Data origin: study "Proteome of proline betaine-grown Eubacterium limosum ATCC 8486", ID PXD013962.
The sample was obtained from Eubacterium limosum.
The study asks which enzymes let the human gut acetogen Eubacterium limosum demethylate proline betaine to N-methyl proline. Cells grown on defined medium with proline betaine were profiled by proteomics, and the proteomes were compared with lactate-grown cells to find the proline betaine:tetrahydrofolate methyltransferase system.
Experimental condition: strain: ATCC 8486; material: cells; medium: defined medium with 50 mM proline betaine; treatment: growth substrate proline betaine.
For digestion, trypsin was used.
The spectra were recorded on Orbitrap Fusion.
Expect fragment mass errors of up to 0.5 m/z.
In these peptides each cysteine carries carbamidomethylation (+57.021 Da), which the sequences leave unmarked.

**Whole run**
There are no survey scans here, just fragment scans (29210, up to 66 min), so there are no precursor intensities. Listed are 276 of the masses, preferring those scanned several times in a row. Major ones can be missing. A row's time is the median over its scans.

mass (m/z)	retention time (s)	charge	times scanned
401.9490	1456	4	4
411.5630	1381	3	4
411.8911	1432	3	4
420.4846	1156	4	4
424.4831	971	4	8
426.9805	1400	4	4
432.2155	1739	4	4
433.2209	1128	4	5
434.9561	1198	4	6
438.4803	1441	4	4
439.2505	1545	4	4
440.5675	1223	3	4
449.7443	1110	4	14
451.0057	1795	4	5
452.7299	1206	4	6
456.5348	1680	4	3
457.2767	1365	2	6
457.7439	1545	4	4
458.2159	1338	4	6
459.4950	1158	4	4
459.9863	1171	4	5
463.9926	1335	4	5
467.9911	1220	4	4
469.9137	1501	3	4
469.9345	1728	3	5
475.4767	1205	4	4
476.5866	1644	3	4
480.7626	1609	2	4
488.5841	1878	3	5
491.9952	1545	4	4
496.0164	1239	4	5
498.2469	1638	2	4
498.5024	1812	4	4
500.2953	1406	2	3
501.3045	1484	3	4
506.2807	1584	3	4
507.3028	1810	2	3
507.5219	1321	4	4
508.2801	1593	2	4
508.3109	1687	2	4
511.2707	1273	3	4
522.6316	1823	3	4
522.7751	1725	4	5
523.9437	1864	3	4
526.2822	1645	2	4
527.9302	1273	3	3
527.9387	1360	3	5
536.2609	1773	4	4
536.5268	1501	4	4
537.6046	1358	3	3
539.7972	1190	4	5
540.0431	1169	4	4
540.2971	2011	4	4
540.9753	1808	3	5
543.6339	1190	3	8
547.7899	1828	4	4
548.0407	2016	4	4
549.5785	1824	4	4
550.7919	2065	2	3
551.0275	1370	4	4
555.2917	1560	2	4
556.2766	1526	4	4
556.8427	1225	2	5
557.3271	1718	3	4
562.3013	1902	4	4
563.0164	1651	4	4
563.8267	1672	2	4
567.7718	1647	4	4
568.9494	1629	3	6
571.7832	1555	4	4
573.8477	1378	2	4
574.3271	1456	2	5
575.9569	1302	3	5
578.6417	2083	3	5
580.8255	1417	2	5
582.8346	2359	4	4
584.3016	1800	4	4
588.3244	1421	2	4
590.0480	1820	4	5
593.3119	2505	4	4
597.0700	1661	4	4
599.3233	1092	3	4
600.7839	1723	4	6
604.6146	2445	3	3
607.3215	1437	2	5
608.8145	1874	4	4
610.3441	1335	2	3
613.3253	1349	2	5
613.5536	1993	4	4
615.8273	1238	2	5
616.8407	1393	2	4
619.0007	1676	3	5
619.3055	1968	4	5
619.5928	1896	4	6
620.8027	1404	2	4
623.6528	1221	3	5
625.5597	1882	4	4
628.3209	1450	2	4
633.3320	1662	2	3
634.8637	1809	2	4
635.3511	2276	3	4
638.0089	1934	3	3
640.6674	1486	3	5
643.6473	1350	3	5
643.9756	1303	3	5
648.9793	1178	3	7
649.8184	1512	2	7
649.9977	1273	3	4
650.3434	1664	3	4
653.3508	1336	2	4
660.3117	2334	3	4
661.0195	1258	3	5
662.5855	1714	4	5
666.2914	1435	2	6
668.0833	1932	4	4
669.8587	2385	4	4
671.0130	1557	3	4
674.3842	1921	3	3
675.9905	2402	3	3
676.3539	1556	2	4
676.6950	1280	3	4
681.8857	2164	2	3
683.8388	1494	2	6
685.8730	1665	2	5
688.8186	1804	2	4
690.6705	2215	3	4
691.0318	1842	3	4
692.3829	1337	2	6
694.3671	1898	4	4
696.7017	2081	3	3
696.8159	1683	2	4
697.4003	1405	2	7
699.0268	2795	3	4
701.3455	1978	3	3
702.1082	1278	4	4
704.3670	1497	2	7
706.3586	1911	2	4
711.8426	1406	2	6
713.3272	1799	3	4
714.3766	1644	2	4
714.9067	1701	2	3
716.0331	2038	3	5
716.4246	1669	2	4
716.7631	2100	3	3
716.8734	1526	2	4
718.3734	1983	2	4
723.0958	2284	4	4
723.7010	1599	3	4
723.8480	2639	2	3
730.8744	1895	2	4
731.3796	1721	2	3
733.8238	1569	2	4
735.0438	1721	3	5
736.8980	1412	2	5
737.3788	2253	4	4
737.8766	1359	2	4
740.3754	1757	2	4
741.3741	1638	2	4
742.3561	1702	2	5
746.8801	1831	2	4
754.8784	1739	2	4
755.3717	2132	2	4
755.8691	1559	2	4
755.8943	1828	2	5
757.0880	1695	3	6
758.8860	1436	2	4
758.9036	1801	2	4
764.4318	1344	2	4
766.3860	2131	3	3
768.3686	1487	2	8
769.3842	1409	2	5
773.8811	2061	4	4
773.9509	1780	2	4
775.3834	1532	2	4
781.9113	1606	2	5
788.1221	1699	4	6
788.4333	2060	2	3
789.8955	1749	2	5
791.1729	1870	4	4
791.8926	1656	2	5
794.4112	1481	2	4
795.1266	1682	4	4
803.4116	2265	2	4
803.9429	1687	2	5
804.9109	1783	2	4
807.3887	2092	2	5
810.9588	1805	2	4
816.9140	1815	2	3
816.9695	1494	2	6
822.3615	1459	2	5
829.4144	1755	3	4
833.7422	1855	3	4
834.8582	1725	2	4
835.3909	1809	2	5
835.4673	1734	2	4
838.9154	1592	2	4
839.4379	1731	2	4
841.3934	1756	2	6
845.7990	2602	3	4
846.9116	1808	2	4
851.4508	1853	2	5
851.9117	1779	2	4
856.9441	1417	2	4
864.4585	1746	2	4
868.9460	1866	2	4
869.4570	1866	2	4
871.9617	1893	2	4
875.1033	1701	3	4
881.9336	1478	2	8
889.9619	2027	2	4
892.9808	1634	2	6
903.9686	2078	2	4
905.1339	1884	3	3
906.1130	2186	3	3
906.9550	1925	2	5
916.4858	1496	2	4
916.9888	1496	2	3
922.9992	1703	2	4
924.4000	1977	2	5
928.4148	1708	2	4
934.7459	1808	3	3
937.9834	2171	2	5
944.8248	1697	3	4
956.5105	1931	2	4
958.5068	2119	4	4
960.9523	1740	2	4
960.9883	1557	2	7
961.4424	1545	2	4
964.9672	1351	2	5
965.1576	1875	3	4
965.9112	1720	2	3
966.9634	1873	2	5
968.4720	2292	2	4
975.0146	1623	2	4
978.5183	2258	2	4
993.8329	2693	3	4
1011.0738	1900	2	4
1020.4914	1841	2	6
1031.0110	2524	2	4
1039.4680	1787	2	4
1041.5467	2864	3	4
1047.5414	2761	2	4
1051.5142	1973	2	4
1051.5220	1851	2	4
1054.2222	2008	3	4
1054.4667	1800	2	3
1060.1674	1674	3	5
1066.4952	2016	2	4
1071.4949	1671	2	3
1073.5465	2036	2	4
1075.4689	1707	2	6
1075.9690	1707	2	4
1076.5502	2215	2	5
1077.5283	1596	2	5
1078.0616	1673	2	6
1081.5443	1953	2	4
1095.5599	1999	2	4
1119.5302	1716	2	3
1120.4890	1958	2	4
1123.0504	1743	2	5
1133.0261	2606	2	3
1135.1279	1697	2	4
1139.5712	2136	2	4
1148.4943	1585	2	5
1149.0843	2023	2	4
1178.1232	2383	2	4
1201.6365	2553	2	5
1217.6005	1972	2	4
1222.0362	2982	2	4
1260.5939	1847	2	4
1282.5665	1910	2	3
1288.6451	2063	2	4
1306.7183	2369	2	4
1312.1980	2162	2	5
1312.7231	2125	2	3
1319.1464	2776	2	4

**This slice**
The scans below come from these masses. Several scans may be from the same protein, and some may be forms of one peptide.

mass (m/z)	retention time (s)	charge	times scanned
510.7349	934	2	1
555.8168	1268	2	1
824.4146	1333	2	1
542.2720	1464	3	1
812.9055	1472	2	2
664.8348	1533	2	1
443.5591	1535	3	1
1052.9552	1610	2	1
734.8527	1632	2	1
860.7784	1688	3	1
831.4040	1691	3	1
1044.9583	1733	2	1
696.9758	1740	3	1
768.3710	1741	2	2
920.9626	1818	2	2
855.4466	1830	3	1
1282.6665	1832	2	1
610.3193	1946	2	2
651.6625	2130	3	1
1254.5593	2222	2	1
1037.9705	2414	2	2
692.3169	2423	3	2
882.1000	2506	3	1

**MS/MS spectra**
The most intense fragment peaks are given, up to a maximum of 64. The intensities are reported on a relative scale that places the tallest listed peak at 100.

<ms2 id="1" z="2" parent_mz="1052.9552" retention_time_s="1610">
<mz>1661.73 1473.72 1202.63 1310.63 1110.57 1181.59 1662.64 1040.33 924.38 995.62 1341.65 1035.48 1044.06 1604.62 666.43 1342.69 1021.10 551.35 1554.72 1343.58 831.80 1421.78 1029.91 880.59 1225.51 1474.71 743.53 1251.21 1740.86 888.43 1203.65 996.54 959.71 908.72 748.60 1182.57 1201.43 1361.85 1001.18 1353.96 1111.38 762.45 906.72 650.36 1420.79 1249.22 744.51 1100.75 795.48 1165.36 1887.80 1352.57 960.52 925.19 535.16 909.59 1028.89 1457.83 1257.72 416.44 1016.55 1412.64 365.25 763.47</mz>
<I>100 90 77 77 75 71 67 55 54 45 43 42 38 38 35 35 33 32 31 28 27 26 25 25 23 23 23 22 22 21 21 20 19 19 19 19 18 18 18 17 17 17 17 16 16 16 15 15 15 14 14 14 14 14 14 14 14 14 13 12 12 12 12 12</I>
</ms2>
Assigned peaks: y3 365.25, y5 551.35, y6 666.43, y8 880.59, y10 1110.57, y11 1181.59, y12 1310.63, y13 1473.72, y14 1604.62, y15 1661.73, b8 795.48, b12 1225.51, b15 1554.72, b17 1740.86, b18 1887.80, y7-NH3 762.45, b14-H2O 1421.78, b9 or y17 2+ 924.38, b10 or y9 995.62, precursor-H2O 2+ 1044.06, y10 isotope 1111.38, y11 isotope 1182.57, y13 isotope 1474.71, y15 isotope 1662.64
Leading candidate: VSASVGMYEADDTIDGEM(+15.99)AK
Probability correct: 0.99

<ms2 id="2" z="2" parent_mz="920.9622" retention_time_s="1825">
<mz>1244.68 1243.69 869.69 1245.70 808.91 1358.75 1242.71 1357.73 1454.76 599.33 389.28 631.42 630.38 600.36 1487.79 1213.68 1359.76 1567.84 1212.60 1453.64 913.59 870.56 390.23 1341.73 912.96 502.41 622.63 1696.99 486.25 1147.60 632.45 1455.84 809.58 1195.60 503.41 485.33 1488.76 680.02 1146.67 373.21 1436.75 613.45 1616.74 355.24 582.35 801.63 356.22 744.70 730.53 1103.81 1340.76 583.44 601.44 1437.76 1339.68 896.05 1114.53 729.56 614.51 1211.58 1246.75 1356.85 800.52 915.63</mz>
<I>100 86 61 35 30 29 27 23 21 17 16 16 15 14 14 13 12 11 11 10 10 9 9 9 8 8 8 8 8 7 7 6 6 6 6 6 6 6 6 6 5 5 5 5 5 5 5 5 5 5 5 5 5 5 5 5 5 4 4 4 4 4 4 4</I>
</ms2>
Assigned peaks: y3 389.28, y4 502.41, y5 630.38, y6 729.56, y7 800.52, y8 915.63, y11 1242.71, y12 1356.85, b5 599.33, b11 1211.58, b5-NH3 582.35
Leading candidate: LIEENPDDDAVQILEK
Probability correct: 0.90

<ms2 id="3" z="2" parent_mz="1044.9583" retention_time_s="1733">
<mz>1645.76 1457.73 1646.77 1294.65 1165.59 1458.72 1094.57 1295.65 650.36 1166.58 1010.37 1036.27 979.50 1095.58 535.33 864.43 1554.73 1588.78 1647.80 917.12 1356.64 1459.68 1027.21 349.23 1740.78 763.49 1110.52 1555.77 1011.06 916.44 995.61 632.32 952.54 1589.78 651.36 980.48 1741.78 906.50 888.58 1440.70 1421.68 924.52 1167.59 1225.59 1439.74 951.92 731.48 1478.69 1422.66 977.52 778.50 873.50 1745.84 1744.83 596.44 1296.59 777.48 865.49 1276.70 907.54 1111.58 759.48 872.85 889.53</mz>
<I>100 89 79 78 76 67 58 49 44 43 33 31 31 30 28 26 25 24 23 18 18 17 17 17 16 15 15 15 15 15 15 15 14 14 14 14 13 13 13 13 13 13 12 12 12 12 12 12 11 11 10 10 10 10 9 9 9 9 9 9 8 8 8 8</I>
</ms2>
Relative to scan 1, the neutral mass is about 15.99 Da lighter. Shared peaks include scan 1's b12, b15 and b17. Moved by the same mass: that scan's y3 to 349.23, y5 to 535.33, y6 to 650.36, y8 to 864.43, y10 to 1094.57.
Assigned peaks: y3 349.23, y5 535.33, y6 650.36, y7 763.49, y8 864.43, y9 979.50, y10 1094.57, y11 1165.59, y12 1294.65, y13 1457.73, y14 1588.78, y15 1645.76, y16 1744.83, y16 2+ 872.85, y17 2+ 916.44, y18 2+ 951.92, b9 924.52, b11 1110.52, b12 1225.59, b14 1439.74, b15 1554.73, b17 1740.78, y13-NH3 1440.70, b8-H2O 777.48, b9-H2O 906.50, b10-H2O 977.52, b14-H2O 1421.68, b7 or y6-H2O 632.32, b10 or y19 2+ 995.61, precursor-H2O 2+ 1036.27, y6 isotope 651.36, y8 isotope 865.49, b9-H2O isotope 907.54, y9 isotope 980.48, y10 isotope 1095.58, b11 isotope 1111.58, y11 isotope 1166.58, y12 isotope 1295.65, b14-H2O isotope 1422.66, y13 isotope 1458.72, b15 isotope 1555.77, y14 isotope 1589.78, y15 isotope 1646.77, b17 isotope 1741.78, y16 isotope 1745.84
Leading candidate: VSASVGMYEADDTIDGEMAK
Probability correct: 0.99

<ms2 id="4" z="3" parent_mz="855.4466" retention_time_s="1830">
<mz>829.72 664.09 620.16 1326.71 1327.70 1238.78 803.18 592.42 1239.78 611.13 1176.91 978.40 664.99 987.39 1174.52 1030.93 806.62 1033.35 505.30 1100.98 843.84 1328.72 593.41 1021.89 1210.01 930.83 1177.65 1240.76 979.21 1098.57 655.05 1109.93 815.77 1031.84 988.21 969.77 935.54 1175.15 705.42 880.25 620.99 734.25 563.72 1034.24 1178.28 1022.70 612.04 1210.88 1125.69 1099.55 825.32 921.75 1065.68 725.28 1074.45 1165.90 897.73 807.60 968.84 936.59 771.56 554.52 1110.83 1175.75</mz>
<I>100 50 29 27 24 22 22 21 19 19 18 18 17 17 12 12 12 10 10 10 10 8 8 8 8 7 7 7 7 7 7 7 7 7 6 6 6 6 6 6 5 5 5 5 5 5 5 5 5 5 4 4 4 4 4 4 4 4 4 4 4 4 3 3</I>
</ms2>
Assigned peaks: y5 505.30, y6 592.42, y7 705.42, y9 935.54, y10 1098.57, y12 1326.71, y12 2+ 664.09, y17 2+ 897.73, y19 2+ 1033.35, y22 2+ 1176.91, b7 771.56, b11 1125.69, b12 1238.78, b12 2+ 620.16, b18 2+ 987.39, b19 2+ 1030.93, b22 2+ 1174.52, b12-H2O 2+ 611.13, y8 or b15-H2O 2+ 806.62, y6 isotope 593.41, y9 isotope 936.59, y10 isotope 1099.55, b12 isotope 1239.78, y12 isotope 1327.70
Leading candidate: VLSTVDRPVGTLPMYETLSSAEAK
Probability correct: 0.99

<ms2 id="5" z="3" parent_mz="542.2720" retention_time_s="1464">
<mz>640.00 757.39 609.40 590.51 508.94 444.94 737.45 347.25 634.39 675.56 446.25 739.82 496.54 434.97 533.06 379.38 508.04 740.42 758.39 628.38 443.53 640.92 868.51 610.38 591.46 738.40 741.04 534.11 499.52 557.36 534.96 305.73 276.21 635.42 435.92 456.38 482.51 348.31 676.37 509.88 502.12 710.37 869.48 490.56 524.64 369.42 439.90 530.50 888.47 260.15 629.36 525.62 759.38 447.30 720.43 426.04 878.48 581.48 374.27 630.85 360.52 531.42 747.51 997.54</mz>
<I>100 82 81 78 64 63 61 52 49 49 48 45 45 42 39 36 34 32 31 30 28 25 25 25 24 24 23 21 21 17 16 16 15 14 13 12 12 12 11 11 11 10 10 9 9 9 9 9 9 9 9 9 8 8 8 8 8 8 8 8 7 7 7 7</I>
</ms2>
Assigned peaks: y2 276.21, y3 347.25, y4 446.25, y5 609.40, y6 737.45, y6 2+ 369.42, y7 868.51, y7 2+ 434.97, y8 997.54, y8 2+ 499.52, b4 456.38, b5 557.36, b6 628.38, b7 757.39, b7 2+ 379.38, b8 888.47, b8 2+ 444.94, b9 2+ 508.94, b10 2+ 590.51, b11 2+ 640.00, b12 2+ 675.56, b13 2+ 739.82, y6-NH3 720.43, b10-H2O 2+ 581.48, b11-H2O 2+ 630.85, y4 isotope 447.30, b6 isotope 629.36, y6 isotope 738.40, b7 isotope 758.39, y7 isotope 869.48
Leading candidate: RGEITAEMQYVAEK
Probability correct: 0.99

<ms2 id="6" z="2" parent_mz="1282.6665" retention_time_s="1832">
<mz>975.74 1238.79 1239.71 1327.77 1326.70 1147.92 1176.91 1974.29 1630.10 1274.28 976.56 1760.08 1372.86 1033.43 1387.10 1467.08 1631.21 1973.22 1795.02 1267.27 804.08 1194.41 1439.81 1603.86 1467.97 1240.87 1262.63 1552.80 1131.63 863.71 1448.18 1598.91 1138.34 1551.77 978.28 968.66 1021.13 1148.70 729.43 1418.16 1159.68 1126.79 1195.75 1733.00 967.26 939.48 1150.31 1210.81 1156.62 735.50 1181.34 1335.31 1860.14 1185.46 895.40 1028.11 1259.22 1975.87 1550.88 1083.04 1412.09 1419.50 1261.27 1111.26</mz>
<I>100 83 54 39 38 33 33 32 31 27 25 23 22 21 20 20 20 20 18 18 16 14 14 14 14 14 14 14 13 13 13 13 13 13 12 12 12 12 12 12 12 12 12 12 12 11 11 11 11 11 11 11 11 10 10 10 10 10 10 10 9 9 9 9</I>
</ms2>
Same neutral mass as scan 4, in a different charge state and at about the same time. Shared peaks include scan 4's b12, y12, y19 2+ and y22 2+.
Assigned peaks: y12 1326.70, y13 1439.81, y18 2+ 975.74, y19 2+ 1033.43, y22 2+ 1176.91, b12 1238.79, b14 1467.08, b15 1630.10, b17 1860.14, b18 1973.22, b12 isotope 1239.71, y12 isotope 1327.77, b14 isotope 1467.97, b15 isotope 1631.21
Leading candidate: VLSTVDRPVGTLPMYETLSSAEAK
Probability correct: 0.99

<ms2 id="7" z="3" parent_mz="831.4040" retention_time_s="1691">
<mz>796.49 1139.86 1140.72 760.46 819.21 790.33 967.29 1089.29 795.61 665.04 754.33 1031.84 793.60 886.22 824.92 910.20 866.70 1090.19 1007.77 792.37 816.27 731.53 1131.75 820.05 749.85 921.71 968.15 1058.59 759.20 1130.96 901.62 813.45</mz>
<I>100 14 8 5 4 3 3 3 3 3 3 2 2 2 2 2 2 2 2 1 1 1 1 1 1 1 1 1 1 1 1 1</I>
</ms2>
Assigned peaks: nothing assigned
Leading candidate: unidentified

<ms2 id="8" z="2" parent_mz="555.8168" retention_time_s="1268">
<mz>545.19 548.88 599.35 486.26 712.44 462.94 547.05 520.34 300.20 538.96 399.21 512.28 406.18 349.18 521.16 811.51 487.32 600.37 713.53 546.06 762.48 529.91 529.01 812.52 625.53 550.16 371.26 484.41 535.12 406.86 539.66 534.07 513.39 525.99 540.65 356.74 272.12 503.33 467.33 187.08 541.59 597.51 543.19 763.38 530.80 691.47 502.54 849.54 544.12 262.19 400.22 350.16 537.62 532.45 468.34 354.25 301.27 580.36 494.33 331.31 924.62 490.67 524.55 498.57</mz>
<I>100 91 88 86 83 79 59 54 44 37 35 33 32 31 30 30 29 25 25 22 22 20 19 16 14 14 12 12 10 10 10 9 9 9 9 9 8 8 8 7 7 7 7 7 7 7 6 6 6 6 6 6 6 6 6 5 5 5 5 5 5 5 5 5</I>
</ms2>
Assigned peaks: y2 262.19, y3 349.18, y4 486.26, y5 599.35, y6 712.44, y6 2+ 356.74, y7 811.51, y7 2+ 406.18, y8 924.62, y8 2+ 462.94, b2 187.08, b3 300.20, b4 399.21, b5 512.28, b6 625.53, b7 762.48, b8 849.54, b5-H2O 494.33, a3 272.12, a4 371.26, a6 597.51, precursor-H2O 2+ 547.05, y3 isotope 350.16, b4 isotope 400.22, y4 isotope 487.32, b5 isotope 513.39, y5 isotope 600.37, y6 isotope 713.53, b7 isotope 763.38, y7 isotope 812.52
Leading candidate: GEIVILHSSR
Probability correct: 0.99

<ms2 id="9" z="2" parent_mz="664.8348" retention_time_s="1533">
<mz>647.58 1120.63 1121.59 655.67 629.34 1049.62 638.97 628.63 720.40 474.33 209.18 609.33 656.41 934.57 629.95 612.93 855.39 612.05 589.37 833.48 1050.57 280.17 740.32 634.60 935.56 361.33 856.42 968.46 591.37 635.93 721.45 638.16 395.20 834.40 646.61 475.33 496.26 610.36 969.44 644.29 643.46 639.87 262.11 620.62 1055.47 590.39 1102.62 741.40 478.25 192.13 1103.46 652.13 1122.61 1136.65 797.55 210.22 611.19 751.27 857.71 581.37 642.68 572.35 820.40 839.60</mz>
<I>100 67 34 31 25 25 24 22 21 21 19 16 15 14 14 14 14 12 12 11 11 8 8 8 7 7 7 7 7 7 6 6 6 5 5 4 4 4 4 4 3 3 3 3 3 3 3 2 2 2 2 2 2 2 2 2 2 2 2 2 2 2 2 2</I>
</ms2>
Assigned peaks: y3 361.33, y4 474.33, y5 589.37, y6 720.40, y7 833.48, y8 934.57, y9 1049.62, y10 1120.63, y11 2+ 629.34, b2 209.18, b3 280.17, b4 395.20, b5 496.26, b6 609.33, b7 740.32, b8 855.39, b9 968.46, b10 1055.47, y5-NH3 572.35, y10-H2O 1102.62, b2-NH3 192.13, b3-H2O 262.11, b5-H2O 478.25, b6-H2O 591.37, precursor-H2O 2+ 655.67, y4 isotope 475.33, y5 isotope 590.39, b6 isotope 610.36, y6 isotope 721.45, b7 isotope 741.40, y7 isotope 834.40, b8 isotope 856.42, y8 isotope 935.56, b9 isotope 969.44, y9 isotope 1050.57, y10-H2O isotope 1103.46, y10 isotope 1121.59
Leading candidate: AHADTIMDLSVR
Probability correct: 0.50
Alternative assignments: AHADTLMDLSVR [0.50]

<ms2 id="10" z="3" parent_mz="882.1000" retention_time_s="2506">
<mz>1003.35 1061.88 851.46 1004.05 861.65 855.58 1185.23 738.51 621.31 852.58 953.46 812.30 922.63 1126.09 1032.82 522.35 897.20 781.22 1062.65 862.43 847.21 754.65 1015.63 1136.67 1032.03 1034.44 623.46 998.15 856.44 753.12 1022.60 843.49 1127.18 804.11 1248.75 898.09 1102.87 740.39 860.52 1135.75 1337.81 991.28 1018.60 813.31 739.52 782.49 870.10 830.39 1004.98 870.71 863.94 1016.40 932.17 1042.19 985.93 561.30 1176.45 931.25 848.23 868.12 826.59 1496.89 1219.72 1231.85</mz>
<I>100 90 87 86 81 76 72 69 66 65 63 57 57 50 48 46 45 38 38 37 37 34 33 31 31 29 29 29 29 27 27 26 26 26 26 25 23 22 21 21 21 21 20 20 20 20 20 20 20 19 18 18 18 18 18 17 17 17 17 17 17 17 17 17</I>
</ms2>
Assigned peaks: nothing assigned
Leading candidate: no reliable match

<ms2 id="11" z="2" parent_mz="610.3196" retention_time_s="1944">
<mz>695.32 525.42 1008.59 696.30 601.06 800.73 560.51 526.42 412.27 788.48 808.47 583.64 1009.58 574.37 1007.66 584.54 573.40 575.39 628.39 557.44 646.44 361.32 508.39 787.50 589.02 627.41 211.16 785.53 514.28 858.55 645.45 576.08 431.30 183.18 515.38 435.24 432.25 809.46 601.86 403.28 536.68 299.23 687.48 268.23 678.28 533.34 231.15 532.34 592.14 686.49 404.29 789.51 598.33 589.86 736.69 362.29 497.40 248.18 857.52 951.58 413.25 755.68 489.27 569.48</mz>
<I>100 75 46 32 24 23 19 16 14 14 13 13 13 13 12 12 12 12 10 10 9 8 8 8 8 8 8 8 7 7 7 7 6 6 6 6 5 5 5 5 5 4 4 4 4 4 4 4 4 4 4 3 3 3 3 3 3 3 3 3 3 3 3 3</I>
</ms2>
Assigned peaks: y4 435.24, y5 598.33, y6 695.32, y7 808.47, b3 299.23, b4 412.27, b5 525.42, b7 785.53, y6-NH3 678.28, b2-NH3 211.16, b5-NH3 508.39, a5 497.40, a8 858.55, b4 isotope 413.25, b5 isotope 526.42, y6 isotope 696.30, y7 isotope 809.46
Leading candidate: NIALLPYTSNN
Probability correct: 0.99

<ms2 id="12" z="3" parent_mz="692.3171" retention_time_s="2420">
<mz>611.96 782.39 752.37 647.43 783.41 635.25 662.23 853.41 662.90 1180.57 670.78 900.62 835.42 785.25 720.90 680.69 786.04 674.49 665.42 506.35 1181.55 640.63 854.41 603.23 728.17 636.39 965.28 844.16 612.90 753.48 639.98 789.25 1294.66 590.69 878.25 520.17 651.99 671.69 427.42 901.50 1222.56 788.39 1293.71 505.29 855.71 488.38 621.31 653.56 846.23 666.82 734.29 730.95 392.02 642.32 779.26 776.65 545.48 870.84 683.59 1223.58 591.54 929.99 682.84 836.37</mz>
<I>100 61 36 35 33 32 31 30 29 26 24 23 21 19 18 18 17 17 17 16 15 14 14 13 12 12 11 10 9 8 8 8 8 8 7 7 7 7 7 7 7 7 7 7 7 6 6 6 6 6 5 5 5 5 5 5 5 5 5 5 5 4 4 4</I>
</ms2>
Assigned peaks: y4 520.17, y5 635.25, y6 782.39, y10 1222.56, y10 2+ 611.96, y11 2+ 662.23, y12 2+ 728.17, y13 2+ 785.25, b5 506.35, b6 621.31, b7 752.37, b8 853.41, b11 1180.57, b11 2+ 590.69, b12 1293.71, b12 2+ 647.43, b13 2+ 720.90, b15 2+ 844.16, b16 2+ 900.62, b17 2+ 965.28, b7-H2O 734.29, y5 isotope 636.39, b7 isotope 753.48, y6 isotope 783.41, b8 isotope 854.41, b11 isotope 1181.55, y10 isotope 1223.58
Leading candidate: YGTALDMTPDDLFDMIEK
Probability correct: 0.99

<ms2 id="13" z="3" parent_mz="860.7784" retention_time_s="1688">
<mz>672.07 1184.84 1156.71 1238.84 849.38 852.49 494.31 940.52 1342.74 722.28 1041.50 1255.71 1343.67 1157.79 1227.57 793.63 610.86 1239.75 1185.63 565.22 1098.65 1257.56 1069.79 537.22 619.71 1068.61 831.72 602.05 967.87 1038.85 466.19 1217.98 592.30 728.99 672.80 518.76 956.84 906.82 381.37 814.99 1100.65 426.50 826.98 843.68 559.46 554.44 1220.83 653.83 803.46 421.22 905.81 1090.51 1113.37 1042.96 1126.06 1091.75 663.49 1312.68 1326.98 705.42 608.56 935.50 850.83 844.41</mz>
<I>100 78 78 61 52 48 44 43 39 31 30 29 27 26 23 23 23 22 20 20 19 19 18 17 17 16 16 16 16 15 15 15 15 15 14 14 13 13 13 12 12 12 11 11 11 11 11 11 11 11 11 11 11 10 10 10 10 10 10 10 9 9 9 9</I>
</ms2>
Relative to scan 6, the neutral mass is about 15.99 Da heavier. The peaks in common include that scan's b12. Moved by the same mass, divided by the ion's charge: scan 6's y12 to 1342.74, y19 2+ to 1041.50, y22 2+ to 1184.84.
Assigned peaks: y6 592.30, y7 705.42, y9 935.50, y10 1098.65, y12 1342.74, y12 2+ 672.07, y17 2+ 905.81, y19 2+ 1041.50, y20 2+ 1090.51, y22 2+ 1184.84, b12 1238.84, b19 2+ 1038.85, b23 2+ 1217.98, y11-H2O 1227.57, b12-H2O 1220.83, b12 isotope 1239.75, y12 isotope 1343.67
Leading candidate: VLSTVDRPVGTLPM(+15.99)YETLSSAEAK
Probability correct: 0.99

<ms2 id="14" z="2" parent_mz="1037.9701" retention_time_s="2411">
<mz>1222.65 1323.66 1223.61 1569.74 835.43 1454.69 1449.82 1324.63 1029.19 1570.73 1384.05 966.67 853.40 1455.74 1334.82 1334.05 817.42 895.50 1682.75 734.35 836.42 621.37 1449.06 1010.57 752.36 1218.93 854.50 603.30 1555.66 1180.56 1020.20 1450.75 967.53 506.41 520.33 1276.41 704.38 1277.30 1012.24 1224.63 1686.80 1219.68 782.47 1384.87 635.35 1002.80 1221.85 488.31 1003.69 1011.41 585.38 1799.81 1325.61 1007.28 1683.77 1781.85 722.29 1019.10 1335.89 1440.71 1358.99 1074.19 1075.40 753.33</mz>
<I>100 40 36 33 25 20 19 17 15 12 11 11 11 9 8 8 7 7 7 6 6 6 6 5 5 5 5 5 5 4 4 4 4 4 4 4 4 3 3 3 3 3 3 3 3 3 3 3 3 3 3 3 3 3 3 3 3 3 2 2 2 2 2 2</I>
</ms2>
Same neutral mass as scan 12, at another charge and at about the same time. Recurring here: that scan's b6, b7, b8, b11, y4, y5, y6 and y10.
Assigned peaks: y4 520.33, y5 635.35, y6 782.47, y7 895.50, y8 1010.57, y10 1222.65, y11 1323.66, y12 1454.69, y13 1569.74, y14 1682.75, b5 506.41, b6 621.37, b7 752.36, b8 853.40, b11 1180.56, b13 1440.71, b14 1555.66, b15 1686.80, b16 1799.81, b5-H2O 488.31, b6-H2O 603.30, b7-H2O 734.35, b8-H2O 835.43, b16-H2O 1781.85, precursor-H2O 2+ 1029.19, b7 isotope 753.33, b8 isotope 854.50, y8 isotope 1011.41, y10 isotope 1223.61, y11 isotope 1324.63, y12 isotope 1455.74, y13 isotope 1570.73, y14 isotope 1683.77
Leading candidate: YGTALDMTPDDLFDMIEK
Probability correct: 0.99

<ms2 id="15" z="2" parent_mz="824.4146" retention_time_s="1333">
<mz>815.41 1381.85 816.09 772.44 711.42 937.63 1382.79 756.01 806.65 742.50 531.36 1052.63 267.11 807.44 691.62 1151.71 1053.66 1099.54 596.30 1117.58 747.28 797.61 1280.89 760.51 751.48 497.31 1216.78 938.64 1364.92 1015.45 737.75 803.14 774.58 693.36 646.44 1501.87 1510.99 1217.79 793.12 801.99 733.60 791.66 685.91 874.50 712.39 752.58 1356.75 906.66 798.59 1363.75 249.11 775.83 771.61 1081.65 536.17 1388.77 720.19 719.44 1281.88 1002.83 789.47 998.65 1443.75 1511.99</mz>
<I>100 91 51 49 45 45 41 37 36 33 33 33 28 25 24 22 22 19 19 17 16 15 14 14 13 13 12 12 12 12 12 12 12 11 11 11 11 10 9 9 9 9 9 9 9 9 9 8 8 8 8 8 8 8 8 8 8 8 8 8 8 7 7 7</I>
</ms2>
Assigned peaks: y5 531.36, y6 646.44, y7 774.58, y8 937.63, y9 1052.63, y10 1151.71, y11 1280.89, y12 1381.85, y12 2+ 691.62, y13 1510.99, y13 2+ 756.01, b2 267.11, b4 497.31, b5 596.30, b6 711.42, b7 874.50, b9 1117.58, b12 1388.77, b13 1501.87, b13 2+ 751.48, y12-H2O 1363.75, b2-H2O 249.11, b6-H2O 693.36, b9-H2O 1099.54, precursor-H2O 2+ 815.41, b6 isotope 712.39, y8 isotope 938.64, y9 isotope 1053.66, y11 isotope 1281.88, y12 isotope 1382.79, y13 isotope 1511.99
Leading candidate: HETEVDYKDVATLK
Probability correct: 0.99

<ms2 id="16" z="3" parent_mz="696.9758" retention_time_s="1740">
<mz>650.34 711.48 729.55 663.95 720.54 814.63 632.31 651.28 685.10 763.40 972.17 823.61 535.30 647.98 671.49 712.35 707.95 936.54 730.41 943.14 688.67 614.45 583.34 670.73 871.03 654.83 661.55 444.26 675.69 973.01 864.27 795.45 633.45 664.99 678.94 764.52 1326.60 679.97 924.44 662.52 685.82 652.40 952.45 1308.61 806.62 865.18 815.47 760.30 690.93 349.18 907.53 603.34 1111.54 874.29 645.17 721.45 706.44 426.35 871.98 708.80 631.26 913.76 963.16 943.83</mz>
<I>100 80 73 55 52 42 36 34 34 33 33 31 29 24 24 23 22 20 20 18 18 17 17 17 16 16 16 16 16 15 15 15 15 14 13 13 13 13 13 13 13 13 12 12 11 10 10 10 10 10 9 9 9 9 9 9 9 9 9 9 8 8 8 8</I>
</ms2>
The same neutral mass as scan 3, at another charge and at about the same time. The peaks in common include scan 3's b9, y3, y5, y6 and y7.
Assigned peaks: y3 349.18, y5 535.30, y6 650.34, y7 763.40, y11 2+ 583.34, y12 2+ 647.98, y13 2+ 729.55, y15 2+ 823.61, b5 444.26, b7 632.31, b8 795.45, b9 924.44, b13 1326.60, b13 2+ 663.95, b14 2+ 720.54, b16 2+ 806.62, b17 2+ 871.03, b18 2+ 936.54, b19 2+ 972.17, y18-NH3 2+ 943.83, b5-H2O 426.35, b13-H2O 1308.61, b13-H2O 2+ 654.83, b14-H2O 2+ 711.48, b19-H2O 2+ 963.16, b7 isotope 633.45, y6 isotope 651.28, y7 isotope 764.52
Leading candidate: VSASVGMYEADDTIDGEMAK
Probability correct: 0.90

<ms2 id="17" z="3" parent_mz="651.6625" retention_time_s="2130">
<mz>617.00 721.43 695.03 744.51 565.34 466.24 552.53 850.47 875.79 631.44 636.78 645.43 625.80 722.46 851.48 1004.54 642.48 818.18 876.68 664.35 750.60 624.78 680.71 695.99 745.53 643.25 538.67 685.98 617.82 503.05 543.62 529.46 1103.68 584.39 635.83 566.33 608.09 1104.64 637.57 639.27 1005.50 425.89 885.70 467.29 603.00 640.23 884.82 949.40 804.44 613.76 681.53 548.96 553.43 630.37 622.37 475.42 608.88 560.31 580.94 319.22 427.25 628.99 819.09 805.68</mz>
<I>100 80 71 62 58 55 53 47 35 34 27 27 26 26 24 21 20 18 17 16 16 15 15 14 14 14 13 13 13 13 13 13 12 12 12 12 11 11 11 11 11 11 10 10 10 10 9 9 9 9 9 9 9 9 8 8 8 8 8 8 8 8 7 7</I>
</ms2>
Assigned peaks: y3 319.22, y4 466.24, y5 565.34, y6 664.35, y7 721.43, y8 850.47, y8 2+ 425.89, y9 2+ 475.42, y10 2+ 548.96, b4 427.25, b8 1004.54, b8 2+ 503.05, b9 1103.68, b10 2+ 617.00, b11 2+ 645.43, b12 2+ 695.03, b13 2+ 744.51, b14 2+ 818.18, b15 2+ 875.79, b12-H2O 2+ 685.98, b9 2+ or y14 3+ 552.53, y4 isotope 467.29, y5 isotope 566.33, y7 isotope 722.46, y8 isotope 851.48, b8 isotope 1005.50
Leading candidate: IANKWDEFVEGVVFDGK
Probability correct: 0.99

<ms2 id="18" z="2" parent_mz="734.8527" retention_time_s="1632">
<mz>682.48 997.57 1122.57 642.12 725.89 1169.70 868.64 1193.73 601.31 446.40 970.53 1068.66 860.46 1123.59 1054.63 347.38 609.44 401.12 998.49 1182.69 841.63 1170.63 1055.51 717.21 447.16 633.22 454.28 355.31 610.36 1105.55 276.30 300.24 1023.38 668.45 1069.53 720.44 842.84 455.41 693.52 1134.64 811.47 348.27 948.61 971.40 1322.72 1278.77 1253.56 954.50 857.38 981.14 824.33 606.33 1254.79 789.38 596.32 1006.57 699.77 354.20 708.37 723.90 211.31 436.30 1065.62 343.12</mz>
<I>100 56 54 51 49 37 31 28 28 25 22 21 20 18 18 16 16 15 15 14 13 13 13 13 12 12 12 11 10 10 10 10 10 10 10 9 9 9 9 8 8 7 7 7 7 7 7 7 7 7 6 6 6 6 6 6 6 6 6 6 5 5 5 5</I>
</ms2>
Relative to scan 5, this peptide measures about 156.10 Da lighter. Recurring here: that scan's y2, y3, y4, y5, y7 and y8. Moved by the same mass: that scan's b4 to 300.24 (b3 here), b5 to 401.12 (b4 here), b7 to 601.31 (b6 here).
Assigned peaks: y2 276.30, y3 347.38, y4 446.40, y5 609.44, y7 868.64, y8 997.57, y9 1068.66, y10 1169.70, y11 2+ 642.12, b3 300.24, b4 401.12, b6 601.31, b8 860.46, b9 1023.38, b10 1122.57, b11 1193.73, b12 1322.72, y6-NH3 720.44, b5-H2O 454.28, b9-NH3 1006.57, b10-NH3 1105.55, precursor-H2O 2+ 725.89, y8 isotope 998.49, y9 isotope 1069.53, b10 isotope 1123.59, y10 isotope 1170.63
Leading candidate: GEITAEMQYVAEK
Probability correct: 0.99

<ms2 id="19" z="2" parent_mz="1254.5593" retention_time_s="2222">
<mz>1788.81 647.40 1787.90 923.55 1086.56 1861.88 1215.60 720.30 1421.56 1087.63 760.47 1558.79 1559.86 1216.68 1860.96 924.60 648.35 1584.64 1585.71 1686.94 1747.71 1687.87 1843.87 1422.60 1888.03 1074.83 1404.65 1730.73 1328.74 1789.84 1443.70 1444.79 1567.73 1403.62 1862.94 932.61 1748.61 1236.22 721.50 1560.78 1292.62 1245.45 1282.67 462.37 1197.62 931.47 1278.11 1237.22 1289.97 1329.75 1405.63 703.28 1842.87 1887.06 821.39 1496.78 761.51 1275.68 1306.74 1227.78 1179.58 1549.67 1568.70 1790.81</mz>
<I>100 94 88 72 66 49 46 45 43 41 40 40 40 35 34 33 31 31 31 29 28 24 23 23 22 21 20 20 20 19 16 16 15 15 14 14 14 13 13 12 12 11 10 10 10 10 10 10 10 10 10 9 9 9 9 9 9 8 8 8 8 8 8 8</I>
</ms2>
Assigned peaks: y4 462.37, y6 647.40, y7 760.47, y8 923.55, y9 1086.56, y10 1215.60, y11 1328.74, y12 1443.70, y13 1558.79, y14 1686.94, y15 1787.90, y16 1887.06, y18 2+ 1074.83, b6 720.30, b7 821.39, b10 1179.58, b11 1292.62, b12 1421.56, b13 1584.64, b14 1747.71, b15 1860.96, y10-H2O 1197.62, b6-NH3 703.28, b8-H2O 931.47, b12-H2O 1403.62, b12-NH3 1404.65, b13-NH3 1567.73, b14-NH3 1730.73, b15-H2O 1842.87, b15-NH3 1843.87, y6 isotope 648.35, y7 isotope 761.51, y8 isotope 924.60, y9 isotope 1087.63, y10 isotope 1216.68, y11 isotope 1329.75, b12-NH3 isotope 1405.63, b12 isotope 1422.60, y12 isotope 1444.79, y13 isotope 1559.86, b13-NH3 isotope 1568.70, b13 isotope 1585.71, y14 isotope 1687.87, b14 isotope 1748.61, y15 isotope 1788.81
Leading candidate: DEDFNVTQDDLEYYIGQSVEK isolated at M+1
Probability correct: 0.90

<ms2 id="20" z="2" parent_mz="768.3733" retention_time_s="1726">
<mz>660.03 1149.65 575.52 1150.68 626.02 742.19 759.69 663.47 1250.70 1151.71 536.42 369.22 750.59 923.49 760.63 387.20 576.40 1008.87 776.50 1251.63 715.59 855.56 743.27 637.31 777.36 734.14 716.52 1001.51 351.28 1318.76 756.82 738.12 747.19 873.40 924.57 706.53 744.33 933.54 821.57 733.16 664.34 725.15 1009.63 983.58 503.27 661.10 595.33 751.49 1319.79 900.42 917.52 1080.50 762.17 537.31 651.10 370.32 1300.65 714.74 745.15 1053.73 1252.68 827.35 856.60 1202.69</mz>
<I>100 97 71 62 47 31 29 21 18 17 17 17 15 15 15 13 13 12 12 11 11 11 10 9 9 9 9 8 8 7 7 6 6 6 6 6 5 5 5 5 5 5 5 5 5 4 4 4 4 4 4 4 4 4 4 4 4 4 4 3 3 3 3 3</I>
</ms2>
Assigned peaks: y5 503.27, y6 663.47, y7 776.50, y8 923.49, y10 1149.65, y10 2+ 575.52, y11 1250.70, y11 2+ 626.02, b4 387.20, b8 873.40, b12 1318.76, b4-H2O 369.22, b6-H2O 595.33, b8-H2O 855.56, b12-H2O 1300.65, precursor-H2O 2+ 759.69, b4-H2O isotope 370.32, y6 isotope 664.34, b8-H2O isotope 856.60, y8 isotope 924.57, y10 isotope 1150.68, y11 isotope 1251.63, b12 isotope 1319.79
Leading candidate: EGVTPEFICEGVAK
Probability correct: 0.99

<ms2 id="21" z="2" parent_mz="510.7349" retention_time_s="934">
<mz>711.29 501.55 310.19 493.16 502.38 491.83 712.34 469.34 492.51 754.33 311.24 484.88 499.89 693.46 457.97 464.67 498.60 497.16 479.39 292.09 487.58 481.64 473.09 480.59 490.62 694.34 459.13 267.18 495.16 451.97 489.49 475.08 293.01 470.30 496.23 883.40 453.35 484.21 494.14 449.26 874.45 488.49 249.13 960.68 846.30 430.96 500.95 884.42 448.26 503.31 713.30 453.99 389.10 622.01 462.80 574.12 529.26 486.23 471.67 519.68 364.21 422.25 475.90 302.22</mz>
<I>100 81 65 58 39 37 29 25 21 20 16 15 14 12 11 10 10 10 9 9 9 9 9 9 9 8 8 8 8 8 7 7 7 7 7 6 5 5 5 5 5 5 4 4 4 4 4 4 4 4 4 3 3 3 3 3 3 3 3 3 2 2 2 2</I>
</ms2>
Against scan 15, the neutral mass is about 627.36 Da lighter. Shared peaks include scan 15's b2, b4, b6 and b7. Moved by the same mass: that scan's y8 to 310.19 (y2 here), y12 to 754.33 (y6 here), y13 to 883.40 (y7 here).
Assigned peaks: y2 310.19, y6 754.33, y7 883.40, b2 267.18, b4 497.16, b6 711.29, b7 874.45, y2-H2O 292.09, b2-H2O 249.13, precursor-H2O 2+ 501.55, b6 isotope 712.34, y7 isotope 884.42
Leading candidate: HETEVDYK
Probability correct: 0.95

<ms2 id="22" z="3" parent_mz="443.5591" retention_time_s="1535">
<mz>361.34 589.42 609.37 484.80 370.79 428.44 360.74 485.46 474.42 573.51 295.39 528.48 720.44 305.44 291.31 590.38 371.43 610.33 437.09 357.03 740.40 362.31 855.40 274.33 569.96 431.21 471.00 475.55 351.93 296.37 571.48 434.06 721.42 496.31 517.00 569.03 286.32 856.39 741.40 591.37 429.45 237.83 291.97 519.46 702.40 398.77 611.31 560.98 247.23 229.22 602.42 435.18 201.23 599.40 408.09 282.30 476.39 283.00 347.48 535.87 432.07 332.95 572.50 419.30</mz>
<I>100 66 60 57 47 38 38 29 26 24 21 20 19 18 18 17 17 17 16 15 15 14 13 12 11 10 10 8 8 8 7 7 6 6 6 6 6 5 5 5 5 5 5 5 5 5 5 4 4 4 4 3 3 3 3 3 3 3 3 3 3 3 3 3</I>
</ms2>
Assigned peaks: y2 274.33, y3 361.34, y4 474.42, y5 589.42, y5 2+ 295.39, y6 720.44, y6 2+ 360.74, y10 2+ 560.98, b5 496.31, b6 609.37, b6 2+ 305.44, b7 740.40, b7 2+ 370.79, b8 855.40, b8 2+ 428.44, b9 2+ 484.80, b10 2+ 528.48, y6-H2O 702.40, y6-H2O 2+ 351.93, y3 isotope 362.31, y4 isotope 475.55, y5 isotope 590.38, b6 isotope 610.33, y6 isotope 721.42, b7 isotope 741.40, b8 isotope 856.39
Leading candidate: AHADTIMDLSVR
Probability correct: 0.50
Alternative assignments: AHADTLMDLSVR [0.50]

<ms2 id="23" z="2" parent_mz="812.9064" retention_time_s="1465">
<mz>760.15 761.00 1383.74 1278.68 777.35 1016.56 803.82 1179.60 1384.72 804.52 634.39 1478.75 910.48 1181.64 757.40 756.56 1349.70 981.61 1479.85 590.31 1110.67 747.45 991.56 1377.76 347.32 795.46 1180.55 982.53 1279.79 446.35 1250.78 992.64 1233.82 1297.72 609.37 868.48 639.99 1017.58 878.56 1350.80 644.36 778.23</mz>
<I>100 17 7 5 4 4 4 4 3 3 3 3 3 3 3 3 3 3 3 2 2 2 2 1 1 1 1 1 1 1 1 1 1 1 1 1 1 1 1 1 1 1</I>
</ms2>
Same neutral mass as scan 5, in a different charge state and at about the same time. The peaks in common include scan 5's b7, b10 2+, y4 and y5.
Assigned peaks: y4 446.35, y5 609.37, b7 757.40, b9 1016.56, b10 1179.60, b10 2+ 590.31, b11 1278.68, b12 1349.70, b13 1478.75, b9 isotope 1017.58, b10 isotope 1180.55, b11 isotope 1279.79, b12 isotope 1350.80, b13 isotope 1479.85
Leading candidate: RGEITAEMQYVAEK
Probability correct: 0.90

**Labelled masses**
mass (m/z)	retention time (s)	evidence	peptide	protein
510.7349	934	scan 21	HETEVDYK	rpsR
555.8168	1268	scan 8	GEIVILHSSR	Phosphomethylpyrimidine synthase (A0AAC9QT29)
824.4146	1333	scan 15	HETEVDYKDVATLK	rpsR
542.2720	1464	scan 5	RGEITAEMQYVAEK	Phosphomethylpyrimidine synthase (A0AAC9QT29)
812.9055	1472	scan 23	RGEITAEMQYVAEK	Phosphomethylpyrimidine synthase (A0AAC9QT29)
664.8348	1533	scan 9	AHADTIMDLSVR (I or L uncertain)	Phosphomethylpyrimidine synthase (A0AAC9QT29)
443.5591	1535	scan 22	AHADTIMDLSVR (I or L uncertain)	Phosphomethylpyrimidine synthase (A0AAC9QT29)
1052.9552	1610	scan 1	VSASVGMYEADDTIDGEM(+15.99)AK	Phosphomethylpyrimidine synthase (A0AAC9QT29)
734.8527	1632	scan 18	GEITAEMQYVAEK	Phosphomethylpyrimidine synthase (A0AAC9QT29)
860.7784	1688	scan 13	VLSTVDRPVGTLPM(+15.99)YETLSSAEAK	Phosphomethylpyrimidine synthase (A0AAC9QT29)
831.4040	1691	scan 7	unassigned	-
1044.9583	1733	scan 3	VSASVGMYEADDTIDGEMAK	Phosphomethylpyrimidine synthase (A0AAC9QT29)
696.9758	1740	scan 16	VSASVGMYEADDTIDGEMAK	Phosphomethylpyrimidine synthase (A0AAC9QT29)
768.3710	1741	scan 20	EGVTPEFICEGVAK	Phosphomethylpyrimidine synthase (A0AAC9QT29)
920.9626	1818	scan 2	LIEENPDDDAVQILEK	Uncharacterized protein (A0ABT5USY5)
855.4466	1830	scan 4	VLSTVDRPVGTLPMYETLSSAEAK	Phosphomethylpyrimidine synthase (A0AAC9QT29)
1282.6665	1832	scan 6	VLSTVDRPVGTLPMYETLSSAEAK	Phosphomethylpyrimidine synthase (A0AAC9QT29)
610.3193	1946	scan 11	NIALLPYTSNN	rpsR
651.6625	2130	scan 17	IANKWDEFVEGVVFDGK	Uncharacterized protein (A0ABT5USY5)
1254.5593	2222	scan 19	DEDFNVTQDDLEYYIGQSVEK isolated at M+1	-
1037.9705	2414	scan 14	YGTALDMTPDDLFDMIEK	Phosphomethylpyrimidine synthase (A0AAC9QT29)
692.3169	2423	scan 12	YGTALDMTPDDLFDMIEK	Phosphomethylpyrimidine synthase (A0AAC9QT29)
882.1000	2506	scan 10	unassigned	-

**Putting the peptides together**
- Scans 1, 3, 4, 5, 6, 8, 9, 12, 13, 14, 16, 18, 20, 22 and 23: 8 peptides of Phosphomethylpyrimidine synthase (B2M23_05590, A0AAC9QT29). These scans cover residues 9-46, 62-81, 88-99 and 109-150 of its 427 residues.
- Scans 2 and 17: 2 peptides of Uncharacterized protein (PTZ04_11920, A0ABT5USY5). These scans cover residues 91-107 and 151-166 of its 179 residues.
- Scans 11, 15 and 21: 3 peptides of Small ribosomal subunit protein bS18 (rpsR, A0A0U3G3L8). These scans cover residues 18-31 and 65-75 of its 75 residues.